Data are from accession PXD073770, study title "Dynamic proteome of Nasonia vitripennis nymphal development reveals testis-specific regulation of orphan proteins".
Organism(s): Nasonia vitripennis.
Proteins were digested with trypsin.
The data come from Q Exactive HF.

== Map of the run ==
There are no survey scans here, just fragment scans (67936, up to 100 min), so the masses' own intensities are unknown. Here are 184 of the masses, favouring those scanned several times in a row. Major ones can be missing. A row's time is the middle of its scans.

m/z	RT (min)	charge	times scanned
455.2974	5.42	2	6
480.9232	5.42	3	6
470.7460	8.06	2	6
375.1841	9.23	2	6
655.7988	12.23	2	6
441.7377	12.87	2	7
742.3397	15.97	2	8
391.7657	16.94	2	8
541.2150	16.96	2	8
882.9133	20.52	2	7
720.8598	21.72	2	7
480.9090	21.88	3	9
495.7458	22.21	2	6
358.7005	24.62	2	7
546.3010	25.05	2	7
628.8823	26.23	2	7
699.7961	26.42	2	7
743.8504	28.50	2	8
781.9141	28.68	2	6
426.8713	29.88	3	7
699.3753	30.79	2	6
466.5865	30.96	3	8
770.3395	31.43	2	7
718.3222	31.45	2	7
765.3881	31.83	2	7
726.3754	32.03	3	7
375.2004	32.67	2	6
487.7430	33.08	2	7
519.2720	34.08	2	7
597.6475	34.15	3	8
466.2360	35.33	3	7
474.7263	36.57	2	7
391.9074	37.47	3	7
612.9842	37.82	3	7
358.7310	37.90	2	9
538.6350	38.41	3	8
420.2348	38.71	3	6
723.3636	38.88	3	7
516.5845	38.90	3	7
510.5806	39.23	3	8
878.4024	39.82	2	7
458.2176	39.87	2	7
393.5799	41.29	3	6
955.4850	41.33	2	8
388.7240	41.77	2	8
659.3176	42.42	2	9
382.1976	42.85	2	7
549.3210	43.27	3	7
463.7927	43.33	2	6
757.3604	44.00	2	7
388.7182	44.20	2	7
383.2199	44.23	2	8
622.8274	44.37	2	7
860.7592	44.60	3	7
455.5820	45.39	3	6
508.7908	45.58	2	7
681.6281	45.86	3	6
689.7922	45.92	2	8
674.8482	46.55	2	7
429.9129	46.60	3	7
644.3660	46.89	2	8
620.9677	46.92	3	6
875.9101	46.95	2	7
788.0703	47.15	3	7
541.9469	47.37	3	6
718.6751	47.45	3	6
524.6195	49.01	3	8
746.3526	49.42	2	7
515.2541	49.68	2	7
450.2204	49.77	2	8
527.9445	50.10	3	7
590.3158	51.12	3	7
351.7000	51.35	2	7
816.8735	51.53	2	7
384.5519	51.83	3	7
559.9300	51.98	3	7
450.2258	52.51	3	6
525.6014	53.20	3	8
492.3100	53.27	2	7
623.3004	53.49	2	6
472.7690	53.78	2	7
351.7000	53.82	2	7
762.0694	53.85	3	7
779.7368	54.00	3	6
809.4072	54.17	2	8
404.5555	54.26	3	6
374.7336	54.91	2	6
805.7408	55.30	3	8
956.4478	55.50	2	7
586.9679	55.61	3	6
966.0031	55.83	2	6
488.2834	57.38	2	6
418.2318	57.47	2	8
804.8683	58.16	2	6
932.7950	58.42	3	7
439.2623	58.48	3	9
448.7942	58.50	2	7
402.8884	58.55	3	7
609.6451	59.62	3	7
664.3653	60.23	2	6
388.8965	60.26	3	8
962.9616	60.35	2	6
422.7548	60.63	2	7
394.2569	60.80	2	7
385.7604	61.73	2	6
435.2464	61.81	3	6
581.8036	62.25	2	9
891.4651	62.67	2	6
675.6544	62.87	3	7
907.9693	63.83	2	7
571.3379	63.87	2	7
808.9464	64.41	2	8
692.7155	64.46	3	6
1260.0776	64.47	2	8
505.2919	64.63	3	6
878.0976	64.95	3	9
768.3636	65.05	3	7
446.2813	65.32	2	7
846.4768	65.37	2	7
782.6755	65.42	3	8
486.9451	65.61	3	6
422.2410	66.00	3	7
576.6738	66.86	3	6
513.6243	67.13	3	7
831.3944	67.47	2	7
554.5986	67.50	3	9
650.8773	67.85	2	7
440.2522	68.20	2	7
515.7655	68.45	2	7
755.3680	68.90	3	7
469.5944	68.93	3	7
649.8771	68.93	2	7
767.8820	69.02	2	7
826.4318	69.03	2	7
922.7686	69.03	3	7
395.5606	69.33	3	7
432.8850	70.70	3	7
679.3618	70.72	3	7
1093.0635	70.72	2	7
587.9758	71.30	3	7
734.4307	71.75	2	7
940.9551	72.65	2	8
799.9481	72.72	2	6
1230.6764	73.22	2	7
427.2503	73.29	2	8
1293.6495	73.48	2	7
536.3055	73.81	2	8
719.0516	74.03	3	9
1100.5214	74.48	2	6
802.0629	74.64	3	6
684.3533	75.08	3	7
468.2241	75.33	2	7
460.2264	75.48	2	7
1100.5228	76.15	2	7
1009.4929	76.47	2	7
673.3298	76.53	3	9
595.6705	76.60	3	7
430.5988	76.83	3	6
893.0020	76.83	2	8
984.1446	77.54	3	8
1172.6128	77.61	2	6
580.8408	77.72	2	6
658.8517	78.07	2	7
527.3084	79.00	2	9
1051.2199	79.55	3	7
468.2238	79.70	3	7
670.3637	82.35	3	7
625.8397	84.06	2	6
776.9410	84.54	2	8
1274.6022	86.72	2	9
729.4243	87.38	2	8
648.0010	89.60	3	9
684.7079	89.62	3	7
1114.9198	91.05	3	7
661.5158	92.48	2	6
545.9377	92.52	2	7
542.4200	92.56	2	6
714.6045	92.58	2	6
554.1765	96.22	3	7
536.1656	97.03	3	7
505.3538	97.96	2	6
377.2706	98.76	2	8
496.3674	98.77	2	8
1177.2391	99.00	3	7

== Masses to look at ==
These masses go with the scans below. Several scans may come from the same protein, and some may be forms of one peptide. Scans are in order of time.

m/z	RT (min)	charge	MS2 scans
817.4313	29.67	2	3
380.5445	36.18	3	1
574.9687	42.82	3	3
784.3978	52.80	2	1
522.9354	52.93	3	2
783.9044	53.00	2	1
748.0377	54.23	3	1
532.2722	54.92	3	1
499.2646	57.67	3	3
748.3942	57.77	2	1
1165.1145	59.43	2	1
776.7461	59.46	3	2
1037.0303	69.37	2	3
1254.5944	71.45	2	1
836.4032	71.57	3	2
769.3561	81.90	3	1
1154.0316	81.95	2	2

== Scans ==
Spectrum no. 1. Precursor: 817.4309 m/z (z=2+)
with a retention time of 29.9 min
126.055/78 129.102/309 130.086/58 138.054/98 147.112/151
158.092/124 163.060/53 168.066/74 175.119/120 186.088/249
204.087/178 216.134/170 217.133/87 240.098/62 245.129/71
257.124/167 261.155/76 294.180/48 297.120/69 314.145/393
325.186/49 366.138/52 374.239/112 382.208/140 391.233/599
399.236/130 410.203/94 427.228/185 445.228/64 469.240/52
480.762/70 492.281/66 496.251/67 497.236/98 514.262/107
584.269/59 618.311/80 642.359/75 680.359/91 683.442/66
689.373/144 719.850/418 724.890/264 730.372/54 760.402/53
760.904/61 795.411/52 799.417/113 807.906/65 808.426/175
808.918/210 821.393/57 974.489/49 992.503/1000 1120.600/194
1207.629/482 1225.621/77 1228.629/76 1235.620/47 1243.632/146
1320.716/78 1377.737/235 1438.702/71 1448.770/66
Ranking: {"NAAGLSKPSQTSTPFK": 0.99}
Protein: non-specific serine/threonine protein kinase (A0A7M7T6N7)
Annotated peaks: 147.11 (y1+); 294.18 (y2+); 391.23 (y3+); 492.28 (y4+); 680.36 (y6+); 808.43 (y7+); 992.50 (y9+); 1120.60 (y10+); 1207.63 (y11+); 1320.72 (y12+); 1377.74 (y13+); 689.37 (y13++); 1448.77 (y14+); 724.89 (y14++); 760.40 (y15++); 186.09 (b2+); 257.12 (b3+); 314.15 (b4+); 427.23 (b5+); 514.26 (b6+); 642.36 (b7+); 1243.63 (b13+); 129.10 (y1-H2O+); 130.09 (y1-NH3+); 974.49 (y9-H2O+); 240.10 (b3-NH3+); 297.12 (b4-NH3+); 410.20 (b5-NH3+); 496.25 (b6-H2O+); 497.24 (b6-NH3+); 469.24 (b10-NH3++); 1225.62 (b13-H2O+); 158.09 (a2+); 399.24 (a5+); 808.92 (precursor-NH3++); 216.13 (SK internal); 217.13 (PF-CO internal); 245.13 (PF internal); 760.90 (y15++ isotope)

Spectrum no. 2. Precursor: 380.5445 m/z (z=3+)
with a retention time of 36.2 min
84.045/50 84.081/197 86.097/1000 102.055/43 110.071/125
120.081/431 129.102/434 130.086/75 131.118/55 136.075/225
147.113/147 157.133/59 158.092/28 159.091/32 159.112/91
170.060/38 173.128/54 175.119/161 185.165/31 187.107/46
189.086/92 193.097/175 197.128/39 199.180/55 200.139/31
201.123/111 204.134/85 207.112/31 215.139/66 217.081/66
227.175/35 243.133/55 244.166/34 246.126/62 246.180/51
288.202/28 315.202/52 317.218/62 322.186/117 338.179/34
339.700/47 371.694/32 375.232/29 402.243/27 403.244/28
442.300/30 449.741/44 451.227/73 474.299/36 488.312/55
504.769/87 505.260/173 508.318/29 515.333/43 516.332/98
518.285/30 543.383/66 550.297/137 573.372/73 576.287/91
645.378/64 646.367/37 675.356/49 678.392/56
Ranking: {"IQGYKVEFR": 0.99}
Protein: non-specific serine/threonine protein kinase (A0A7M7T6N7)
Annotated peaks: 175.12 (y1+); 322.19 (y2+); 451.23 (y3+); 550.30 (y4+); 678.39 (y5+); 339.70 (y5++); 449.74 (y7++); 158.09 (y1-NH3+); 504.77 (y8-H2O++); 505.26 (y8-NH3++); 84.05 (imm E-H2O); 84.08 (imm K-NH3); 86.10 (imm L/I); 102.06 (imm E); 120.08 (imm F); 136.08 (imm Y)

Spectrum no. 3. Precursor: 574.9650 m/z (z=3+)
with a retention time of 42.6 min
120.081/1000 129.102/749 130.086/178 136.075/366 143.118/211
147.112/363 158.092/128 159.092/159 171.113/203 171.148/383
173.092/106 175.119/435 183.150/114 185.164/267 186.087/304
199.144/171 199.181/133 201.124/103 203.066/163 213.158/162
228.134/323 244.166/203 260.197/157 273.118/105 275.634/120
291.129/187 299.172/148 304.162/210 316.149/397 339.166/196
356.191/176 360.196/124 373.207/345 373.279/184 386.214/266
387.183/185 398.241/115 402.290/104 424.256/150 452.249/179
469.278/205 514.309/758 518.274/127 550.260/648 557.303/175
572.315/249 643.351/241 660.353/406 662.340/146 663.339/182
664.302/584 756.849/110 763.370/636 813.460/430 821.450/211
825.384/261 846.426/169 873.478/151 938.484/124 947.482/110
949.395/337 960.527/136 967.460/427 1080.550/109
Ranking: {"RTQYDVFGLEPNRK": 0.90}
Protein: non-specific serine/threonine protein kinase (A0A7M7T6N7)
Annotated peaks: 147.11 (y1+); 514.31 (y4+); 643.35 (y5+); 813.46 (y7+); 960.53 (y8+); 386.21 (b3+); 664.30 (b5+); 763.37 (b6+); 967.46 (b8+); 1080.55 (b9+); 129.10 (y1-H2O+); 130.09 (y1-NH3+); 304.16 (VFG internal); 120.08 (imm F); 136.08 (imm Y)

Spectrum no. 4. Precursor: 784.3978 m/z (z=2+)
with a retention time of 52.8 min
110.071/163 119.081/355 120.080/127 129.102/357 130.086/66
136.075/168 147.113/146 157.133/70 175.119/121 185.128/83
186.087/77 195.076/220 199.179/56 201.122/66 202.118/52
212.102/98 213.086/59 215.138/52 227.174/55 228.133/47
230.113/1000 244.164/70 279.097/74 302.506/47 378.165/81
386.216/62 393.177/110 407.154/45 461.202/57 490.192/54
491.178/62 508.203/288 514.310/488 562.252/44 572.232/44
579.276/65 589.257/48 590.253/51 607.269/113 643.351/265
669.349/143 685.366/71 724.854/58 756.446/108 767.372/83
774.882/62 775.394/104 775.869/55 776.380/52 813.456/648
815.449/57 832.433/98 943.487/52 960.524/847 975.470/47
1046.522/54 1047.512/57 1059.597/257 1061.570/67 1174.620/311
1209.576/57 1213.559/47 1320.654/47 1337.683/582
Ranking: {"TQYDVFGLEPNRK isolated at M+1": 0.99}
Protein: non-specific serine/threonine protein kinase (A0A7M7T6N7)
Annotated peaks: 147.11 (y1+); 514.31 (y4+); 643.35 (y5+); 813.46 (y7+); 960.52 (y8+); 1059.60 (y9+); 1174.62 (y10+); 1337.68 (y11+); 669.35 (y11++); 230.11 (b2+); 393.18 (b3+); 508.20 (b4+); 607.27 (b5+); 129.10 (y1-H2O+); 130.09 (y1-NH3+); 1320.65 (y11-NH3+); 724.85 (y12-NH3++); 212.10 (b2-H2O+); 213.09 (b2-NH3+); 490.19 (b4-H2O+); 491.18 (b4-NH3+); 589.26 (b5-H2O+); 202.12 (a2+); 579.28 (a5+); 279.10 (YD internal); 378.17 (YDV internal); 407.15 (QYD internal); 120.08 (imm F); 136.08 (imm Y)

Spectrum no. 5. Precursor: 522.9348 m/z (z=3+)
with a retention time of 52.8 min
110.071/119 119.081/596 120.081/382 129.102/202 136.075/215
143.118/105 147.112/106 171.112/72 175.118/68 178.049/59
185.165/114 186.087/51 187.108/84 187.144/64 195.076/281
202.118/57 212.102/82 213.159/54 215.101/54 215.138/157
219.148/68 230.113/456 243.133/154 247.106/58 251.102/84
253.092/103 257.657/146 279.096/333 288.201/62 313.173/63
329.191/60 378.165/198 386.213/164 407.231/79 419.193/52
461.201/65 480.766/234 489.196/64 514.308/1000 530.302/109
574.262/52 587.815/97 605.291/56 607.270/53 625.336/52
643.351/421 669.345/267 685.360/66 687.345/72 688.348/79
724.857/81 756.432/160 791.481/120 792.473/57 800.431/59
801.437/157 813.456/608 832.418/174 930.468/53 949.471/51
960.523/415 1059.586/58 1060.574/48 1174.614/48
Compared with scan 3, this peptide measures about 156.09 Da lighter. Recurring here: scan 3's y1+, y4+, y5+, y7+ and y8+. Shifted by that mass: scan 3's b6+ to 607.27 (b5+ here).
Ranking: {"TQYDVFGLEPNRK": 0.99}
Protein: non-specific serine/threonine protein kinase (A0A7M7T6N7)
Annotated peaks: 147.11 (y1+); 514.31 (y4+); 257.66 (y4++); 643.35 (y5+); 756.43 (y6+); 813.46 (y7+); 407.23 (y7++); 960.52 (y8+); 480.77 (y8++); 1059.59 (y9+); 530.30 (y9++); 1174.61 (y10+); 587.82 (y10++); 669.35 (y11++); 230.11 (b2+); 607.27 (b5+); 129.10 (y1-H2O+); 625.34 (y5-H2O+); 313.17 (y5-H2O++); 724.86 (y12-NH3++); 212.10 (b2-H2O+); 202.12 (a2+); 143.12 (GL-CO internal); 171.11 (GL internal); 187.11 (DV-CO internal); 215.10 (DV internal); 215.14 (LE-CO internal); 243.13 (LE internal); 251.10 (YD-CO internal); 279.10 (YD internal); 378.17 (YDV internal); 419.19 (DVFG internal); 120.08 (imm F); 136.08 (imm Y)

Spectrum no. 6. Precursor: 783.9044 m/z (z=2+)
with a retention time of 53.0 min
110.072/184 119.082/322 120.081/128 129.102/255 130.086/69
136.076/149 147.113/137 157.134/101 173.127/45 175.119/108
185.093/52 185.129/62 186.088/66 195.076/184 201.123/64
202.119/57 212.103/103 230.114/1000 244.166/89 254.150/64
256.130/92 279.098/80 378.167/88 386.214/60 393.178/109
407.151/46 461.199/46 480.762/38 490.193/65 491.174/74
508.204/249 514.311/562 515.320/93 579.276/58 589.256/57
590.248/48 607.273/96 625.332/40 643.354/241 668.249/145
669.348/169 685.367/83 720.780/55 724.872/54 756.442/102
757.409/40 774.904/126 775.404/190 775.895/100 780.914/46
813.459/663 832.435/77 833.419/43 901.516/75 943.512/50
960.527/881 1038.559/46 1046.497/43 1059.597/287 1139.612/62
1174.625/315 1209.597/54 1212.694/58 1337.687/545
Same neutral mass as scan 5, at another charge and at about the same time. Recurring here: scan 5's y5+, y6+, y7+, y8+, y8++, y9+, y10+ and y11++.
Ranking: {"TQYDVFGLEPNRK": 0.90}
Protein: non-specific serine/threonine protein kinase (A0A7M7T6N7)
Annotated peaks: 147.11 (y1+); 514.31 (y4+); 643.35 (y5+); 756.44 (y6+); 813.46 (y7+); 960.53 (y8+); 480.76 (y8++); 1059.60 (y9+); 1174.63 (y10+); 1337.69 (y11+); 669.35 (y11++); 230.11 (b2+); 393.18 (b3+); 508.20 (b4+); 607.27 (b5+); 129.10 (y1-H2O+); 130.09 (y1-NH3+); 212.10 (b2-H2O+); 490.19 (b4-H2O+); 491.17 (b4-NH3+); 590.25 (b5-NH3+); 202.12 (a2+); 579.28 (a5+); 279.10 (YD internal); 378.17 (YDV internal); 120.08 (imm F); 136.08 (imm Y)

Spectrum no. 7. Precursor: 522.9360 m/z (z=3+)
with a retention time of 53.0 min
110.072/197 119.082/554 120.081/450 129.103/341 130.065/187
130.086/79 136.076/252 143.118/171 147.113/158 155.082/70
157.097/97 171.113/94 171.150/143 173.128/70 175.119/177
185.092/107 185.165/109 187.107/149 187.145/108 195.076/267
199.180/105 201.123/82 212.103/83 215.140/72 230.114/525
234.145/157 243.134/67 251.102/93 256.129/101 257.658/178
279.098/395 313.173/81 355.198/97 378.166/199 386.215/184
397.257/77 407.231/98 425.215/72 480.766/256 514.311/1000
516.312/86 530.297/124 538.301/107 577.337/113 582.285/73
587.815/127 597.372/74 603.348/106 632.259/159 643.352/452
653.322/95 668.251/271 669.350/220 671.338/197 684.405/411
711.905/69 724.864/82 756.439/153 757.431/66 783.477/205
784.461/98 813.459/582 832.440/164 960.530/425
The same precursor as scan 5 and at about the same time. Recurring here: that scan's y6+, y7+, y7++, y8+, y8++, y9++, y10++ and y11++.
Ranking: {"TQYDVFGLEPNRK": 0.99}
Protein: non-specific serine/threonine protein kinase (A0A7M7T6N7)
Annotated peaks: 147.11 (y1+); 514.31 (y4+); 257.66 (y4++); 643.35 (y5+); 756.44 (y6+); 813.46 (y7+); 407.23 (y7++); 960.53 (y8+); 480.77 (y8++); 530.30 (y9++); 587.82 (y10++); 669.35 (y11++); 230.11 (b2+); 129.10 (y1-H2O+); 130.09 (y1-NH3+); 313.17 (y5-H2O++); 724.86 (y12-NH3++); 212.10 (b2-H2O+); 143.12 (GL-CO internal); 171.11 (GL internal); 215.14 (LE-CO internal); 243.13 (LE internal); 251.10 (YD-CO internal); 279.10 (YD internal); 378.17 (YDV internal); 120.08 (imm F); 136.08 (imm Y)
Likely interfering peptide: SPAVSSAALVSTVHLK [z=3] - 185.09 (b2+); 256.13 (b3+); 355.20 (b4+); 397.26 (y3+); 597.37 (y5+); 671.34 (b8+); 684.41 (y6+); 783.48 (y7+)

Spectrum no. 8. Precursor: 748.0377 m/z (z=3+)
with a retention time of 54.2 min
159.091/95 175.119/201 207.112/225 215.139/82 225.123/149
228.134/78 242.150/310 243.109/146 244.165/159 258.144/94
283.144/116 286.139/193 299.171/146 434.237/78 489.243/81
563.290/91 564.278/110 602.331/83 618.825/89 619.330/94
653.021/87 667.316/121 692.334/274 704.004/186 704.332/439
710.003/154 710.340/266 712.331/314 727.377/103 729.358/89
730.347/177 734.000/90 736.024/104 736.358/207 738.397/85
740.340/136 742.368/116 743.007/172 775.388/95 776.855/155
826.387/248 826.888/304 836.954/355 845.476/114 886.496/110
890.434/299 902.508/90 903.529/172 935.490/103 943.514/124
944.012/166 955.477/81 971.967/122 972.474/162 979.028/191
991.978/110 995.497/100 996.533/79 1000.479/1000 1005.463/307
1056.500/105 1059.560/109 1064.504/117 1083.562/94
Ranking: {"IQGYKVEFRDPTDETTWR isolated at M+1": 0.99}
Protein: non-specific serine/threonine protein kinase (A0A7M7T6N7)
Annotated peaks: 175.12 (y1+); 563.29 (y4+); 692.33 (y5+); 1005.46 (y8+); 712.33 (y11++); 776.86 (y12++); 826.39 (y13++); 971.97 (y15++); 1000.48 (y16++); 667.32 (y16+++); 1064.50 (y17++); 710.00 (y17+++); 242.15 (b2+); 299.17 (b3+); 618.83 (b10++); 775.39 (b13++); 890.43 (b15++); 225.12 (b2-NH3+); 159.09 (imm W); 619.33 (b10++ isotope); 710.34 (y17+++ isotope); 826.89 (y13++ isotope); 972.47 (y15++ isotope)

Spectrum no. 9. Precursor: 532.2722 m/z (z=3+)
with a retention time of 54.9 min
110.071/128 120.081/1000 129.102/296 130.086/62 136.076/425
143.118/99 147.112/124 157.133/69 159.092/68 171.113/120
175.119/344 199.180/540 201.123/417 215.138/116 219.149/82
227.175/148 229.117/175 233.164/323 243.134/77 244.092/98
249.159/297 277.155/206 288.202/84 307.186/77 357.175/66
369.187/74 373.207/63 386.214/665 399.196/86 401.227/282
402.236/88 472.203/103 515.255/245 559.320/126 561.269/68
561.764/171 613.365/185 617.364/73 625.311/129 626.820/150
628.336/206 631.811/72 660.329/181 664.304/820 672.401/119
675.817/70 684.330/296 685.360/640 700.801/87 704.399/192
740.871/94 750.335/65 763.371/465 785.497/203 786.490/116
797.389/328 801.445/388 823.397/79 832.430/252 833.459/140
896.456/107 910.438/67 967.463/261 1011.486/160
Relative to scan 3, this peptide measures about 128.08 Da lighter. The peaks in common include scan 3's b3+, b5+, b6+ and b8+. Moved by the same mass: that scan's y8+ to 832.43 (y7+ here).
Ranking: {"RTQYDVFGLEPNR": 0.99}
Protein: non-specific serine/threonine protein kinase (A0A7M7T6N7)
Annotated peaks: 175.12 (y1+); 515.26 (y4+); 628.34 (y5+); 685.36 (y6+); 832.43 (y7+); 386.21 (b3+); 664.30 (b5+); 763.37 (b6+); 910.44 (b7+); 967.46 (b8+); 369.19 (b3-NH3+); 143.12 (GL-CO internal); 171.11 (GL internal); 215.14 (LE-CO internal); 243.13 (LE internal); 120.08 (imm F); 136.08 (imm Y)

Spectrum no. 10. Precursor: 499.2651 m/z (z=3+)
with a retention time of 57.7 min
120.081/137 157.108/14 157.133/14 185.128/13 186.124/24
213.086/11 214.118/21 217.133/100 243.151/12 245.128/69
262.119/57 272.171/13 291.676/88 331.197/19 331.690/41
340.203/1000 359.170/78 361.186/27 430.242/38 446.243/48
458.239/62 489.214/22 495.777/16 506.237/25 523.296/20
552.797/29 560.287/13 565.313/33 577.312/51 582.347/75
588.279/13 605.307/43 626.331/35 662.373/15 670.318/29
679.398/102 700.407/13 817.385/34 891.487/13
Ranking: {"FPFNVPDPPGRPR": 0.99}
Protein: non-specific serine/threonine protein kinase (A0A7M7T6N7)
Annotated peaks: 272.17 (y2+); 243.15 (y4++); 582.35 (y5+); 291.68 (y5++); 679.40 (y6+); 340.20 (y6++); 446.24 (y8++); 495.78 (y9++); 552.80 (y10++); 626.33 (y11++); 245.13 (b2+); 506.24 (b4+); 605.31 (b5+); 817.39 (b7+); 157.11 (y1-H2O+); 662.37 (y6-NH3+); 331.69 (y6-NH3++); 489.21 (b4-NH3+); 588.28 (b5-NH3+); 217.13 (a2+); 577.31 (a5+); 186.12 (NV-CO internal); 213.09 (PD internal); 214.12 (NV internal); 262.12 (FN internal); 359.17 (PFN internal); 361.19 (FNV internal); 458.24 (PFNV internal); 670.32 (PFNVPD internal); 120.08 (imm F)

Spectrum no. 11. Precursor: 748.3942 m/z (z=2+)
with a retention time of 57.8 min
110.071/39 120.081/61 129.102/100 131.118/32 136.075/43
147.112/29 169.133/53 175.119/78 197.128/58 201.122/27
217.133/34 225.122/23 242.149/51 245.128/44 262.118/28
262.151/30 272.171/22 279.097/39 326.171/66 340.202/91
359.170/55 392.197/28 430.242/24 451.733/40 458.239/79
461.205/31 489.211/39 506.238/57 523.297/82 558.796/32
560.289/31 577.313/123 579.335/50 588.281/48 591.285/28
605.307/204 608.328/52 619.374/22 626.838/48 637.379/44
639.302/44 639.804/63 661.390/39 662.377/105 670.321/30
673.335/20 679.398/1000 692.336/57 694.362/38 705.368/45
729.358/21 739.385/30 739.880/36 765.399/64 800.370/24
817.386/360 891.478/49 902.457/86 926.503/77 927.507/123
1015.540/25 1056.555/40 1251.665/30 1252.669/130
Same neutral mass as scan 10, at another charge and at about the same time. Shared peaks include that scan's b2+, b4+, b5+, b7+, y2+, y6+ and y6++.
Ranking: {"FPFNVPDPPGRPR": 0.99}
Protein: non-specific serine/threonine protein kinase (A0A7M7T6N7)
Annotated peaks: 175.12 (y1+); 272.17 (y2+); 679.40 (y6+); 340.20 (y6++); 891.48 (y8+); 1251.67 (y11+); 245.13 (b2+); 392.20 (b3+); 506.24 (b4+); 605.31 (b5+); 817.39 (b7+); 662.38 (y6-NH3+); 489.21 (b4-NH3+); 588.28 (b5-NH3+); 217.13 (a2+); 577.31 (a5+); 739.39 (precursor-H2O++); 739.88 (precursor-NH3++); 169.13 (VP-CO internal); 197.13 (VP internal); 262.12 (FN internal); 359.17 (PFN internal); 458.24 (PFNV internal); 670.32 (PFNVPD internal); 120.08 (imm F)

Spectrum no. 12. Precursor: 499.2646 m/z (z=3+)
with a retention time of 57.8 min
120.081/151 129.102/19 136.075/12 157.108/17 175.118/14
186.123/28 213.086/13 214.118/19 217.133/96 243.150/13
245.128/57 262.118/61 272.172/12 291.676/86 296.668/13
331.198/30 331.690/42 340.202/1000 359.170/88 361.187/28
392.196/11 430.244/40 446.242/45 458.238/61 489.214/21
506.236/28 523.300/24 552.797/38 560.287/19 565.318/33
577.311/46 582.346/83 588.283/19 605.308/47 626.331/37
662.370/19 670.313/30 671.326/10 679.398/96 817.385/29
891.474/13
The same precursor as scan 10 and at about the same time. Recurring here: scan 10's y4++, y5+, y5++, y6+, y6++, y8++, y10++ and y11++.
Ranking: {"FPFNVPDPPGRPR": 0.99}
Protein: non-specific serine/threonine protein kinase (A0A7M7T6N7)
Annotated peaks: 175.12 (y1+); 272.17 (y2+); 243.15 (y4++); 582.35 (y5+); 291.68 (y5++); 679.40 (y6+); 340.20 (y6++); 891.47 (y8+); 446.24 (y8++); 552.80 (y10++); 626.33 (y11++); 245.13 (b2+); 392.20 (b3+); 506.24 (b4+); 605.31 (b5+); 817.39 (b7+); 157.11 (y1-H2O+); 565.32 (y5-NH3+); 662.37 (y6-NH3+); 331.69 (y6-NH3++); 489.21 (b4-NH3+); 588.28 (b5-NH3+); 217.13 (a2+); 577.31 (a5+); 186.12 (NV-CO internal); 213.09 (PD internal); 214.12 (NV internal); 262.12 (FN internal); 359.17 (PFN internal); 361.19 (FNV internal); 458.24 (PFNV internal); 670.31 (PFNVPD internal); 120.08 (imm F)

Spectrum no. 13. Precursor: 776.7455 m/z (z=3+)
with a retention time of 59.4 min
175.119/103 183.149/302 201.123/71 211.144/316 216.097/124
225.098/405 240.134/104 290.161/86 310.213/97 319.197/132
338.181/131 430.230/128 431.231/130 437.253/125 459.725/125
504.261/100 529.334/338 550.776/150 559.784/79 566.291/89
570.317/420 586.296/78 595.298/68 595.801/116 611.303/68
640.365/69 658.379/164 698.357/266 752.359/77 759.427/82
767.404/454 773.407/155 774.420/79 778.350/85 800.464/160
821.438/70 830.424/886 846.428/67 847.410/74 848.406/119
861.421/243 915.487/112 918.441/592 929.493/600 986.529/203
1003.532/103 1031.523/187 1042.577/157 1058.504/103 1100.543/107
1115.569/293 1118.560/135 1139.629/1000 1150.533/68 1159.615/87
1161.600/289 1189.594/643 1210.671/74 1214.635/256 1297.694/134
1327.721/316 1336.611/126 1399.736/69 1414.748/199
Ranking: {"VRAENQYGISAPLVGDEPITAK": 0.99}
Protein: non-specific serine/threonine protein kinase (A0A7M7T6N7)
Annotated peaks: 319.20 (y3+); 529.33 (y5+); 658.38 (y6+); 773.41 (y7+); 830.42 (y8+); 929.49 (y9+); 1042.58 (y10+); 1139.63 (y11+); 570.32 (y11++); 1210.67 (y12+); 1297.69 (y13+); 698.36 (b6+); 861.42 (b7+); 918.44 (b8+); 459.73 (b8++); 1031.52 (b9+); 1118.56 (b10+); 559.78 (b10++); 1189.59 (b11+); 595.30 (b11++); 1399.74 (b13+); 201.12 (y2-NH3+); 640.37 (y6-H2O+); 1100.54 (b10-H2O+); 550.78 (b10-H2O++); 586.30 (b11-H2O++); 1003.53 (a9+); 1161.60 (a11+); 183.15 (PL-CO internal); 211.14 (PL internal); 310.21 (PLV internal); 611.30 (PLVGDE internal)
Likely interfering peptide: HSLVEADINVLGER [z=2] - 175.12 (y1+); 225.10 (b2+); 338.18 (b3+); 437.25 (b4+); 566.29 (b5+); 752.36 (b7+); 800.46 (y7+); 915.49 (y8+); 986.53 (y9+); 1115.57 (y10+); 1214.64 (y11+); 1327.72 (y12+); 1414.75 (y13+)

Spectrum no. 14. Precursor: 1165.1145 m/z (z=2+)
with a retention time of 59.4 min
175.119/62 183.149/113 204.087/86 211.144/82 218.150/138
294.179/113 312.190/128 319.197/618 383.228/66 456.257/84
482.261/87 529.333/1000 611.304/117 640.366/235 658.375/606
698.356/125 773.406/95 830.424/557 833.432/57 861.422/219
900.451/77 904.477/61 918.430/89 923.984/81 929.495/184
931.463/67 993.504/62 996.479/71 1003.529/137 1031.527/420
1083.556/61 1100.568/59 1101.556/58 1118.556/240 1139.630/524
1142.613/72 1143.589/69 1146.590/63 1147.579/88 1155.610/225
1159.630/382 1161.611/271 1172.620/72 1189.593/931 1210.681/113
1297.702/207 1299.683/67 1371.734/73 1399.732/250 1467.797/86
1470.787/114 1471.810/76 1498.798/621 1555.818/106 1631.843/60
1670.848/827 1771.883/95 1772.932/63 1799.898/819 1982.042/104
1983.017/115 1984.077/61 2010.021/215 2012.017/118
Ranking: {"VRAENQYGISAPLVGDEPITAK isolated at M+1": 0.99}
Protein: non-specific serine/threonine protein kinase (A0A7M7T6N7)
Annotated peaks: 218.15 (y2+); 319.20 (y3+); 529.33 (y5+); 658.38 (y6+); 773.41 (y7+); 830.42 (y8+); 929.50 (y9+); 1139.63 (y11+); 1297.70 (y13+); 1467.80 (y15+); 456.26 (b4+); 698.36 (b6+); 861.42 (b7+); 1031.53 (b9+); 1118.56 (b10+); 1189.59 (b11+); 1399.73 (b13+); 1498.80 (b14+); 1555.82 (b15+); 1670.85 (b16+); 1799.90 (b17+); 900.45 (b17++); 2010.02 (b19+); 640.37 (y6-H2O+); 1003.53 (a9+); 1371.73 (a13+); 1982.04 (a19+); 1155.61 (precursor-H2O++); 183.15 (PL-CO internal); 211.14 (PL internal); 294.18 (PIT-H2O internal); 312.19 (PIT internal); 383.23 (PITA internal); 482.26 (PLVGD internal); 611.30 (PLVGDE internal)

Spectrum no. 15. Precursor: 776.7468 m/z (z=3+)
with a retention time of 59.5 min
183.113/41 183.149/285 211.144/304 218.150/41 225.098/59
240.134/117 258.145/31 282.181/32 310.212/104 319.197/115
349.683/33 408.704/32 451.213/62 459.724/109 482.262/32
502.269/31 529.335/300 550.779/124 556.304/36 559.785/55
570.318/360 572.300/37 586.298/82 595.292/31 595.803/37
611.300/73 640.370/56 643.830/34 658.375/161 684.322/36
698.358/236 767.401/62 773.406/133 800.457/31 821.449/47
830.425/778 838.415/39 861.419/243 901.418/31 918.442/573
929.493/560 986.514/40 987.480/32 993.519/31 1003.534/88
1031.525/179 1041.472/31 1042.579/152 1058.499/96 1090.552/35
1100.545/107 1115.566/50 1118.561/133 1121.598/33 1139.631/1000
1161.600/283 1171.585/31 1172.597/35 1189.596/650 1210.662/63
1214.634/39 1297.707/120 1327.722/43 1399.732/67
The same precursor as scan 13 and at about the same time. Shared peaks include scan 13's y7+, y8+, y9+, y10+, y11+, y11++, y12+ and y13+.
Ranking: {"VRAENQYGISAPLVGDEPITAK": 0.99}
Protein: non-specific serine/threonine protein kinase (A0A7M7T6N7)
Annotated peaks: 218.15 (y2+); 319.20 (y3+); 529.34 (y5+); 658.38 (y6+); 773.41 (y7+); 830.43 (y8+); 929.49 (y9+); 1042.58 (y10+); 1139.63 (y11+); 570.32 (y11++); 1210.66 (y12+); 1297.71 (y13+); 698.36 (b6+); 349.68 (b6++); 861.42 (b7+); 918.44 (b8+); 459.72 (b8++); 1031.53 (b9+); 1118.56 (b10+); 559.79 (b10++); 1189.60 (b11+); 643.83 (b12++); 1399.73 (b13+); 640.37 (y6-H2O+); 901.42 (b8-NH3+); 451.21 (b8-NH3++); 1100.55 (b10-H2O+); 550.78 (b10-H2O++); 1171.59 (b11-H2O+); 586.30 (b11-H2O++); 1003.53 (a9+); 1161.60 (a11+); 183.15 (PL-CO internal); 211.14 (PL internal); 240.13 (GIS-H2O internal); 258.15 (GIS internal); 282.18 (APL internal); 310.21 (PLV internal); 482.26 (PLVGD internal); 611.30 (PLVGDE internal); 1172.60 (b11-H2O+ isotope)
Likely interfering peptide: HSLVEADINVLGER [z=2] - 225.10 (b2+); 800.46 (y7+); 1115.57 (y10+); 1214.63 (y11+); 1327.72 (y12+)

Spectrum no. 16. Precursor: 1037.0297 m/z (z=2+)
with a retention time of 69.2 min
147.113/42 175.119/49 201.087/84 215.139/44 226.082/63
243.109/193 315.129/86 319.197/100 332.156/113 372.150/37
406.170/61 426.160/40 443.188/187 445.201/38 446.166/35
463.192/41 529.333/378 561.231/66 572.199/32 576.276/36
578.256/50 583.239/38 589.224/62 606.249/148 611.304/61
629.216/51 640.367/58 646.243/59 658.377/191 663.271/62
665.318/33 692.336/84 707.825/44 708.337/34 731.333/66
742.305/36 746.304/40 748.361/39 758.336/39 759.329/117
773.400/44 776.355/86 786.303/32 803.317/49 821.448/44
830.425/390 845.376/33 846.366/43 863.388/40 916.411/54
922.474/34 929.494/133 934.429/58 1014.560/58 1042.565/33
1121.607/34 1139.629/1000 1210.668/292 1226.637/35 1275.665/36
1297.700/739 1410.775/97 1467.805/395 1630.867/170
Relative to scan 13, this peptide measures about 255.17 Da lighter. Shared peaks include scan 13's y5+, y6+, y7+, y8+, y9+, y11+, y12+ and y13+. Shifted by that mass: scan 13's b6+ to 443.19 (b4+ here), b7+ to 606.25 (b5+ here), b8+ to 663.27 (b6+ here), b9+ to 776.36 (b7+ here), b10+ to 863.39 (b8+ here).
Ranking: {"AENQYGISAPLVGDEPITAK": 0.99}
Protein: non-specific serine/threonine protein kinase (A0A7M7T6N7)
Annotated peaks: 147.11 (y1+); 319.20 (y3+); 529.33 (y5+); 658.38 (y6+); 773.40 (y7+); 830.43 (y8+); 929.49 (y9+); 1139.63 (y11+); 1210.67 (y12+); 1297.70 (y13+); 1410.78 (y14+); 1467.81 (y15+); 1630.87 (y16+); 201.09 (b2+); 315.13 (b3+); 443.19 (b4+); 606.25 (b5+); 663.27 (b6+); 776.36 (b7+); 863.39 (b8+); 934.43 (b9+); 640.37 (y6-H2O+); 426.16 (b4-NH3+); 589.22 (b5-NH3+); 646.24 (b6-NH3+); 759.33 (b7-NH3+); 845.38 (b8-H2O+); 846.37 (b8-NH3+); 916.41 (b9-H2O+); 578.26 (a5+); 748.36 (a7+); 215.14 (IT internal); 243.11 (NQ internal); 372.15 (ENQ internal); 406.17 (NQY internal); 463.19 (NQYG internal); 611.30 (PLVGDE internal)

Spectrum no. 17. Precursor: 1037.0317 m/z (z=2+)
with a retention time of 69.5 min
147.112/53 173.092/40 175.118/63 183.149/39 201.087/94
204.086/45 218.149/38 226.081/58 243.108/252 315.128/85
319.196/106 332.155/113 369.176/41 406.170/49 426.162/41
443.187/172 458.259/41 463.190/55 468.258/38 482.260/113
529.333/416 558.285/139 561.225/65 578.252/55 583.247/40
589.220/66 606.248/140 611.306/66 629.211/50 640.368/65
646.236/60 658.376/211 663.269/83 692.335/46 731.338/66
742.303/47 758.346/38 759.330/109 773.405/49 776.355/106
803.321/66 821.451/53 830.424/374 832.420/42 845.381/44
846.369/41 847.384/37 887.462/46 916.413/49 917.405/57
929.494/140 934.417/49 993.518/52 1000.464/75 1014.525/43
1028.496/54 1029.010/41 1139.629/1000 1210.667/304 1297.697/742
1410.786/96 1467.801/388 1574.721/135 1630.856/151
Same precursor as scan 16 and at about the same time. Recurring here: that scan's y8+, y9+, y11+, y12+, y13+, y14+, y15+ and y16+.
Ranking: {"AENQYGISAPLVGDEPITAK": 0.99}
Protein: non-specific serine/threonine protein kinase (A0A7M7T6N7)
Annotated peaks: 147.11 (y1+); 218.15 (y2+); 319.20 (y3+); 529.33 (y5+); 658.38 (y6+); 773.41 (y7+); 830.42 (y8+); 929.49 (y9+); 1139.63 (y11+); 1210.67 (y12+); 1297.70 (y13+); 1410.79 (y14+); 1467.80 (y15+); 1630.86 (y16+); 201.09 (b2+); 315.13 (b3+); 443.19 (b4+); 606.25 (b5+); 663.27 (b6+); 776.36 (b7+); 934.42 (b9+); 640.37 (y6-H2O+); 426.16 (b4-NH3+); 589.22 (b5-NH3+); 758.35 (b7-H2O+); 759.33 (b7-NH3+); 845.38 (b8-H2O+); 846.37 (b8-NH3+); 916.41 (b9-H2O+); 917.41 (b9-NH3+); 173.09 (a2+); 578.25 (a5+); 243.11 (NQ internal); 406.17 (NQY internal); 463.19 (NQYG internal); 482.26 (PLVGD internal); 611.31 (PLVGDE internal)

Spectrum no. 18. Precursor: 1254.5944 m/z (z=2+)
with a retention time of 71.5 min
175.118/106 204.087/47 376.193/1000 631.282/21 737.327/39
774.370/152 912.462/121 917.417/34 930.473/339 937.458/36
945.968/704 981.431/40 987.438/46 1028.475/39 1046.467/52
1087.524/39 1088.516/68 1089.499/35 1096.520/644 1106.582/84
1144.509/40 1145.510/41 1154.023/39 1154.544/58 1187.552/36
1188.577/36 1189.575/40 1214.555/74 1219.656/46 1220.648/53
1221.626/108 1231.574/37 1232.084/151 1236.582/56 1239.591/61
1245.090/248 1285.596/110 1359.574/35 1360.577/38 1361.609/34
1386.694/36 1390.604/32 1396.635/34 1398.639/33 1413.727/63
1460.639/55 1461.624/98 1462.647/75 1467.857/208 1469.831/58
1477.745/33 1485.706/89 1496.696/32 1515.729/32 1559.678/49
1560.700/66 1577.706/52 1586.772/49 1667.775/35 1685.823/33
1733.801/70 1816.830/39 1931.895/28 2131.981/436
Ranking: {"VTDWDSTSITVAWDRPVSDGGSR isolated at M+1": 0.90}
Protein: non-specific serine/threonine protein kinase (A0A7M7T6N7)
Annotated peaks: 175.12 (y1+); 376.19 (y4+); 774.37 (y8+); 930.47 (y9+); 1231.57 (y11+); 945.97 (y18++); 1096.52 (y20++); 1154.02 (y21++); 1577.71 (b14+); 1733.80 (b15+); 2131.98 (b19+); 912.46 (y9-H2O+); 1028.48 (y10-NH3+); 1214.56 (y11-NH3+); 1285.60 (y12-NH3+); 1485.71 (y14-NH3+); 1685.82 (y16-NH3+); 937.46 (y18-NH3++); 1087.52 (y20-H2O++); 1145.51 (y21-NH3++); 987.44 (b9-H2O+); 1187.55 (b11-H2O+); 1559.68 (b14-H2O+); 1245.09 (precursor-H2O++)

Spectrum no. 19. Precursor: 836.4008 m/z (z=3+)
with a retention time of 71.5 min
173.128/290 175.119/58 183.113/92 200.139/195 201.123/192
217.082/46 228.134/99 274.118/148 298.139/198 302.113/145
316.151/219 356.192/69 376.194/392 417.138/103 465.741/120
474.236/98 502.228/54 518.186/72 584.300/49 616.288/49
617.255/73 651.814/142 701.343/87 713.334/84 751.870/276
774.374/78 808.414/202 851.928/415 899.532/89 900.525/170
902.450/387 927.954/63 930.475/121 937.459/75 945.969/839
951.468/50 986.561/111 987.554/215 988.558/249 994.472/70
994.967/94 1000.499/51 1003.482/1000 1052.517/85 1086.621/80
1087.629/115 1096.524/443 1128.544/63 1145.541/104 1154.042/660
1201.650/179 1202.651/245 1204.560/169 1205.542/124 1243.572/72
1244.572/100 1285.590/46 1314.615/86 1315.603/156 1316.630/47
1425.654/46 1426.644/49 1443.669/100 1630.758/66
Ranking: {"VTDWDSTSITVAWDRPVSDGGSR": 0.99}
Protein: non-specific serine/threonine protein kinase (A0A7M7T6N7)
Annotated peaks: 175.12 (y1+); 376.19 (y4+); 774.37 (y8+); 930.48 (y9+); 465.74 (y9++); 616.29 (y11++); 651.81 (y12++); 701.34 (y13++); 751.87 (y14++); 808.41 (y15++); 851.93 (y16++); 902.45 (y17++); 945.97 (y18++); 1003.48 (y19++); 1096.52 (y20++); 1154.04 (y21++); 1204.56 (y22++); 201.12 (b2+); 316.15 (b3+); 502.23 (b4+); 617.26 (b5+); 1285.59 (y12-NH3+); 937.46 (y18-NH3++); 994.47 (y19-H2O++); 994.97 (y19-NH3++); 183.11 (b2-H2O+); 298.14 (b3-H2O+); 173.13 (a2+); 474.24 (a4+); 217.08 (TD internal); 274.12 (DW-CO internal); 302.11 (DW internal); 417.14 (DWD internal); 518.19 (TDWD internal)

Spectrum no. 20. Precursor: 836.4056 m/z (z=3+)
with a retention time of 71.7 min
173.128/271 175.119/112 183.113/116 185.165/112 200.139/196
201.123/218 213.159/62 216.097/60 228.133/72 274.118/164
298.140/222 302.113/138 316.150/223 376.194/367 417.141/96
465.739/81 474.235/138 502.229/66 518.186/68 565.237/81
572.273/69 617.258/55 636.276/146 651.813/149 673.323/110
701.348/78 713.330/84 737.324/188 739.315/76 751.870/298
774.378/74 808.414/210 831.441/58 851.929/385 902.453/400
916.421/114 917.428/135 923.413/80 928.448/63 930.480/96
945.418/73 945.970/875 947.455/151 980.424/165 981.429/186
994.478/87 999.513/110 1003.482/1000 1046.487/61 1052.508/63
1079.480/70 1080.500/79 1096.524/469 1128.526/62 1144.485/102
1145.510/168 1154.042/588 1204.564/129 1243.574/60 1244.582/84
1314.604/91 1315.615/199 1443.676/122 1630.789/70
The same precursor as scan 19 and at about the same time. Shared peaks include scan 19's y15++, y16++, y17++, y18++, y19++, y20++, y21++ and y22++.
Ranking: {"VTDWDSTSITVAWDRPVSDGGSR": 0.90}
Protein: non-specific serine/threonine protein kinase (A0A7M7T6N7)
Annotated peaks: 175.12 (y1+); 376.19 (y4+); 774.38 (y8+); 930.48 (y9+); 465.74 (y9++); 651.81 (y12++); 701.35 (y13++); 751.87 (y14++); 808.41 (y15++); 851.93 (y16++); 902.45 (y17++); 945.97 (y18++); 1003.48 (y19++); 1096.52 (y20++); 1154.04 (y21++); 1204.56 (y22++); 201.12 (b2+); 316.15 (b3+); 502.23 (b4+); 617.26 (b5+); 994.48 (y19-H2O++); 183.11 (b2-H2O+); 298.14 (b3-H2O+); 173.13 (a2+); 474.24 (a4+); 274.12 (DW-CO internal); 302.11 (DW internal); 417.14 (DWD internal); 518.19 (TDWD internal)

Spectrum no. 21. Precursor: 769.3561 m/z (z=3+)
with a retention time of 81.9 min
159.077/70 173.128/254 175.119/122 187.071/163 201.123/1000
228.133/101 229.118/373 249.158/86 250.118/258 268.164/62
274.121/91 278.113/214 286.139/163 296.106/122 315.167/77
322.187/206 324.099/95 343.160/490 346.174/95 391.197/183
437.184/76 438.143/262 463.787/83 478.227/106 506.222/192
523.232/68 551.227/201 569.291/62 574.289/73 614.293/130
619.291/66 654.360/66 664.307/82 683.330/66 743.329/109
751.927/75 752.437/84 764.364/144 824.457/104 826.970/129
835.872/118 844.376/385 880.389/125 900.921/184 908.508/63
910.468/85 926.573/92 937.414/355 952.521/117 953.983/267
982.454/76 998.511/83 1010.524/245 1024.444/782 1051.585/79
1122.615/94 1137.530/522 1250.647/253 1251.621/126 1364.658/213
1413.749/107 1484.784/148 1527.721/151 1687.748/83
Ranking: {"DLNYIC[+57.0215]YNLLSGHEYEFR": 0.99}
Protein: non-specific serine/threonine protein kinase (A0A7M7T6N7)
Annotated peaks: 175.12 (y1+); 322.19 (y2+); 614.29 (y4+); 743.33 (y5+); 880.39 (y6+); 937.41 (y7+); 1024.44 (y8+); 1137.53 (y9+); 1364.66 (y11+); 1527.72 (y12+); 764.36 (y12++); 1687.75 (y13+); 844.38 (y13++); 900.92 (y14++); 982.45 (y15++); 229.12 (b2+); 343.16 (b3+); 506.22 (b4+); 835.87 (y13-NH3++); 201.12 (a2+); 315.17 (a3+); 478.23 (a4+); 228.13 (LN internal); 250.12 (NY-CO internal); 274.12 (IC[+57.0215] internal); 278.11 (NY internal); 296.11 (C[+57.0215]Y-CO internal); 324.10 (C[+57.0215]Y internal); 391.20 (LNY internal); 437.18 (YIC[+57.0215] internal); 438.14 (C[+57.0215]YN internal); 551.23 (NYIC[+57.0215] internal)

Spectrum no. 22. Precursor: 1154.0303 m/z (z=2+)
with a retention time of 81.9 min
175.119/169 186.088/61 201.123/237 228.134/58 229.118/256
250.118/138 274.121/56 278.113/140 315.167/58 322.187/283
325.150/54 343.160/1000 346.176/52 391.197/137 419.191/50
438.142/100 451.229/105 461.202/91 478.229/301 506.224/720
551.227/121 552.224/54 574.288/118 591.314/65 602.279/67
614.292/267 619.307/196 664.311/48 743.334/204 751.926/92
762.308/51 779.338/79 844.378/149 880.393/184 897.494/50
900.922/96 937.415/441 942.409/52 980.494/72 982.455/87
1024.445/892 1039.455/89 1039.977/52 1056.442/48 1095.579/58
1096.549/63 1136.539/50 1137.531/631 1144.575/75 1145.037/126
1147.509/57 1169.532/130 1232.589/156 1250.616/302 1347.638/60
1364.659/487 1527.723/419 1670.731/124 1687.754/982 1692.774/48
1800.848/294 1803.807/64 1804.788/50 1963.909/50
Ranking: {"DLNYIC[+57.0215]YNLLSGHEYEFR isolated at M+1": 0.99}
Protein: non-specific serine/threonine protein kinase (A0A7M7T6N7)
Annotated peaks: 175.12 (y1+); 322.19 (y2+); 451.23 (y3+); 614.29 (y4+); 743.33 (y5+); 880.39 (y6+); 937.42 (y7+); 1024.45 (y8+); 1137.53 (y9+); 1250.62 (y10+); 1364.66 (y11+); 1527.72 (y12+); 1687.75 (y13+); 844.38 (y13++); 1800.85 (y14+); 900.92 (y14++); 1963.91 (y15+); 982.46 (y15++); 229.12 (b2+); 343.16 (b3+); 506.22 (b4+); 619.31 (b5+); 779.34 (b6+); 942.41 (b7+); 1056.44 (b8+); 1169.53 (b9+); 1692.77 (b14+); 1347.64 (y11-NH3+); 1670.73 (y13-NH3+); 325.15 (b3-H2O+); 602.28 (b5-NH3+); 762.31 (b6-NH3+); 201.12 (a2+); 315.17 (a3+); 478.23 (a4+); 591.31 (a5+); 228.13 (LN internal); 250.12 (NY-CO internal); 274.12 (IC[+57.0215] internal); 278.11 (NY internal); 391.20 (LNY internal); 438.14 (C[+57.0215]YN internal); 551.23 (NYIC[+57.0215] internal)

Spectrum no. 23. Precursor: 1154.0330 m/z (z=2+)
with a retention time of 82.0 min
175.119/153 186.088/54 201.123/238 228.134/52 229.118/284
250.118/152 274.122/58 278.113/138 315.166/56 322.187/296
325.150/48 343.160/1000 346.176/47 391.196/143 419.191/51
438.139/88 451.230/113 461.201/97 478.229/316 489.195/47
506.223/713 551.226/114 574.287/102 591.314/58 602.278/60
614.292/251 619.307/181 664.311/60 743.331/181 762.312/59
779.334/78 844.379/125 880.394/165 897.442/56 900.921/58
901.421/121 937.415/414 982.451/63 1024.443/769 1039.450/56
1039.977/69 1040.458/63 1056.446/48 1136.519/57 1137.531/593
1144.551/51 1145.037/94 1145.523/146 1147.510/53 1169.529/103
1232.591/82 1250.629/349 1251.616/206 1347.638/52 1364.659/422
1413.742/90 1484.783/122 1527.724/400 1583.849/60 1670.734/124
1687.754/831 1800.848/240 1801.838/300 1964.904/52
Ranking: {"DLNYIC[+57.0215]YNLLSGHEYEFR isolated at M+1": 0.99}
Protein: non-specific serine/threonine protein kinase (A0A7M7T6N7)
Annotated peaks: 175.12 (y1+); 322.19 (y2+); 451.23 (y3+); 614.29 (y4+); 743.33 (y5+); 880.39 (y6+); 937.42 (y7+); 1024.44 (y8+); 1137.53 (y9+); 1364.66 (y11+); 1527.72 (y12+); 1687.75 (y13+); 844.38 (y13++); 1800.85 (y14+); 900.92 (y14++); 982.45 (y15++); 229.12 (b2+); 343.16 (b3+); 506.22 (b4+); 619.31 (b5+); 779.33 (b6+); 1056.45 (b8+); 1169.53 (b9+); 1347.64 (y11-NH3+); 1670.73 (y13-NH3+); 325.15 (b3-H2O+); 489.20 (b4-NH3+); 602.28 (b5-NH3+); 762.31 (b6-NH3+); 201.12 (a2+); 315.17 (a3+); 478.23 (a4+); 591.31 (a5+); 228.13 (LN internal); 250.12 (NY-CO internal); 274.12 (IC[+57.0215] internal); 278.11 (NY internal); 391.20 (LNY internal); 551.23 (NYIC[+57.0215] internal); 901.42 (y14++ isotope); 1801.84 (y14+ isotope)

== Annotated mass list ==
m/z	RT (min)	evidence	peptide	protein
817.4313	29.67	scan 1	NAAGLSKPSQTSTPFK	non-specific serine/threonine protein kinase (A0A7M7T6N7)
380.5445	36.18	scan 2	IQGYKVEFR	non-specific serine/threonine protein kinase (A0A7M7T6N7)
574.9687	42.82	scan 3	RTQYDVFGLEPNRK	non-specific serine/threonine protein kinase (A0A7M7T6N7)
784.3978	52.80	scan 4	TQYDVFGLEPNRK isolated at M+1	non-specific serine/threonine protein kinase (A0A7M7T6N7)
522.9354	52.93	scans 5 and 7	TQYDVFGLEPNRK	non-specific serine/threonine protein kinase (A0A7M7T6N7)
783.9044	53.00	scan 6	TQYDVFGLEPNRK	non-specific serine/threonine protein kinase (A0A7M7T6N7)
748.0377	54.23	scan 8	IQGYKVEFRDPTDETTWR isolated at M+1	non-specific serine/threonine protein kinase (A0A7M7T6N7)
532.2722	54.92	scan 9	RTQYDVFGLEPNR	non-specific serine/threonine protein kinase (A0A7M7T6N7)
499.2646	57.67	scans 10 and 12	FPFNVPDPPGRPR	non-specific serine/threonine protein kinase (A0A7M7T6N7)
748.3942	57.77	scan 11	FPFNVPDPPGRPR	non-specific serine/threonine protein kinase (A0A7M7T6N7)
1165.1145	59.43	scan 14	VRAENQYGISAPLVGDEPITAK isolated at M+1	non-specific serine/threonine protein kinase (A0A7M7T6N7)
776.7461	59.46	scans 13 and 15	VRAENQYGISAPLVGDEPITAK	non-specific serine/threonine protein kinase (A0A7M7T6N7)
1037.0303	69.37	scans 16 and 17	AENQYGISAPLVGDEPITAK	non-specific serine/threonine protein kinase (A0A7M7T6N7)
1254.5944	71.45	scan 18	VTDWDSTSITVAWDRPVSDGGSR isolated at M+1	non-specific serine/threonine protein kinase (A0A7M7T6N7)
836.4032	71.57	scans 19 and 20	VTDWDSTSITVAWDRPVSDGGSR	non-specific serine/threonine protein kinase (A0A7M7T6N7)
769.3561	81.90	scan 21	DLNYIC[+57.0215]YNLLSGHEYEFR	non-specific serine/threonine protein kinase (A0A7M7T6N7)
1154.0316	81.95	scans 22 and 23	DLNYIC[+57.0215]YNLLSGHEYEFR isolated at M+1	non-specific serine/threonine protein kinase (A0A7M7T6N7)

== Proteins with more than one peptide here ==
- Scans 1, 2, 3, 4, 5, 6, 7, 8, 9, 10, 11, 12, 13, 14, 15, 16, 17, 18, 19, 20, 21, 22 and 23: 11 peptides of non-specific serine/threonine protein kinase (A0A7M7T6N7). These scans cover residues 7463-7476, 7481-7556, 7565-7582 and 7587-7602 of its 9453 residues.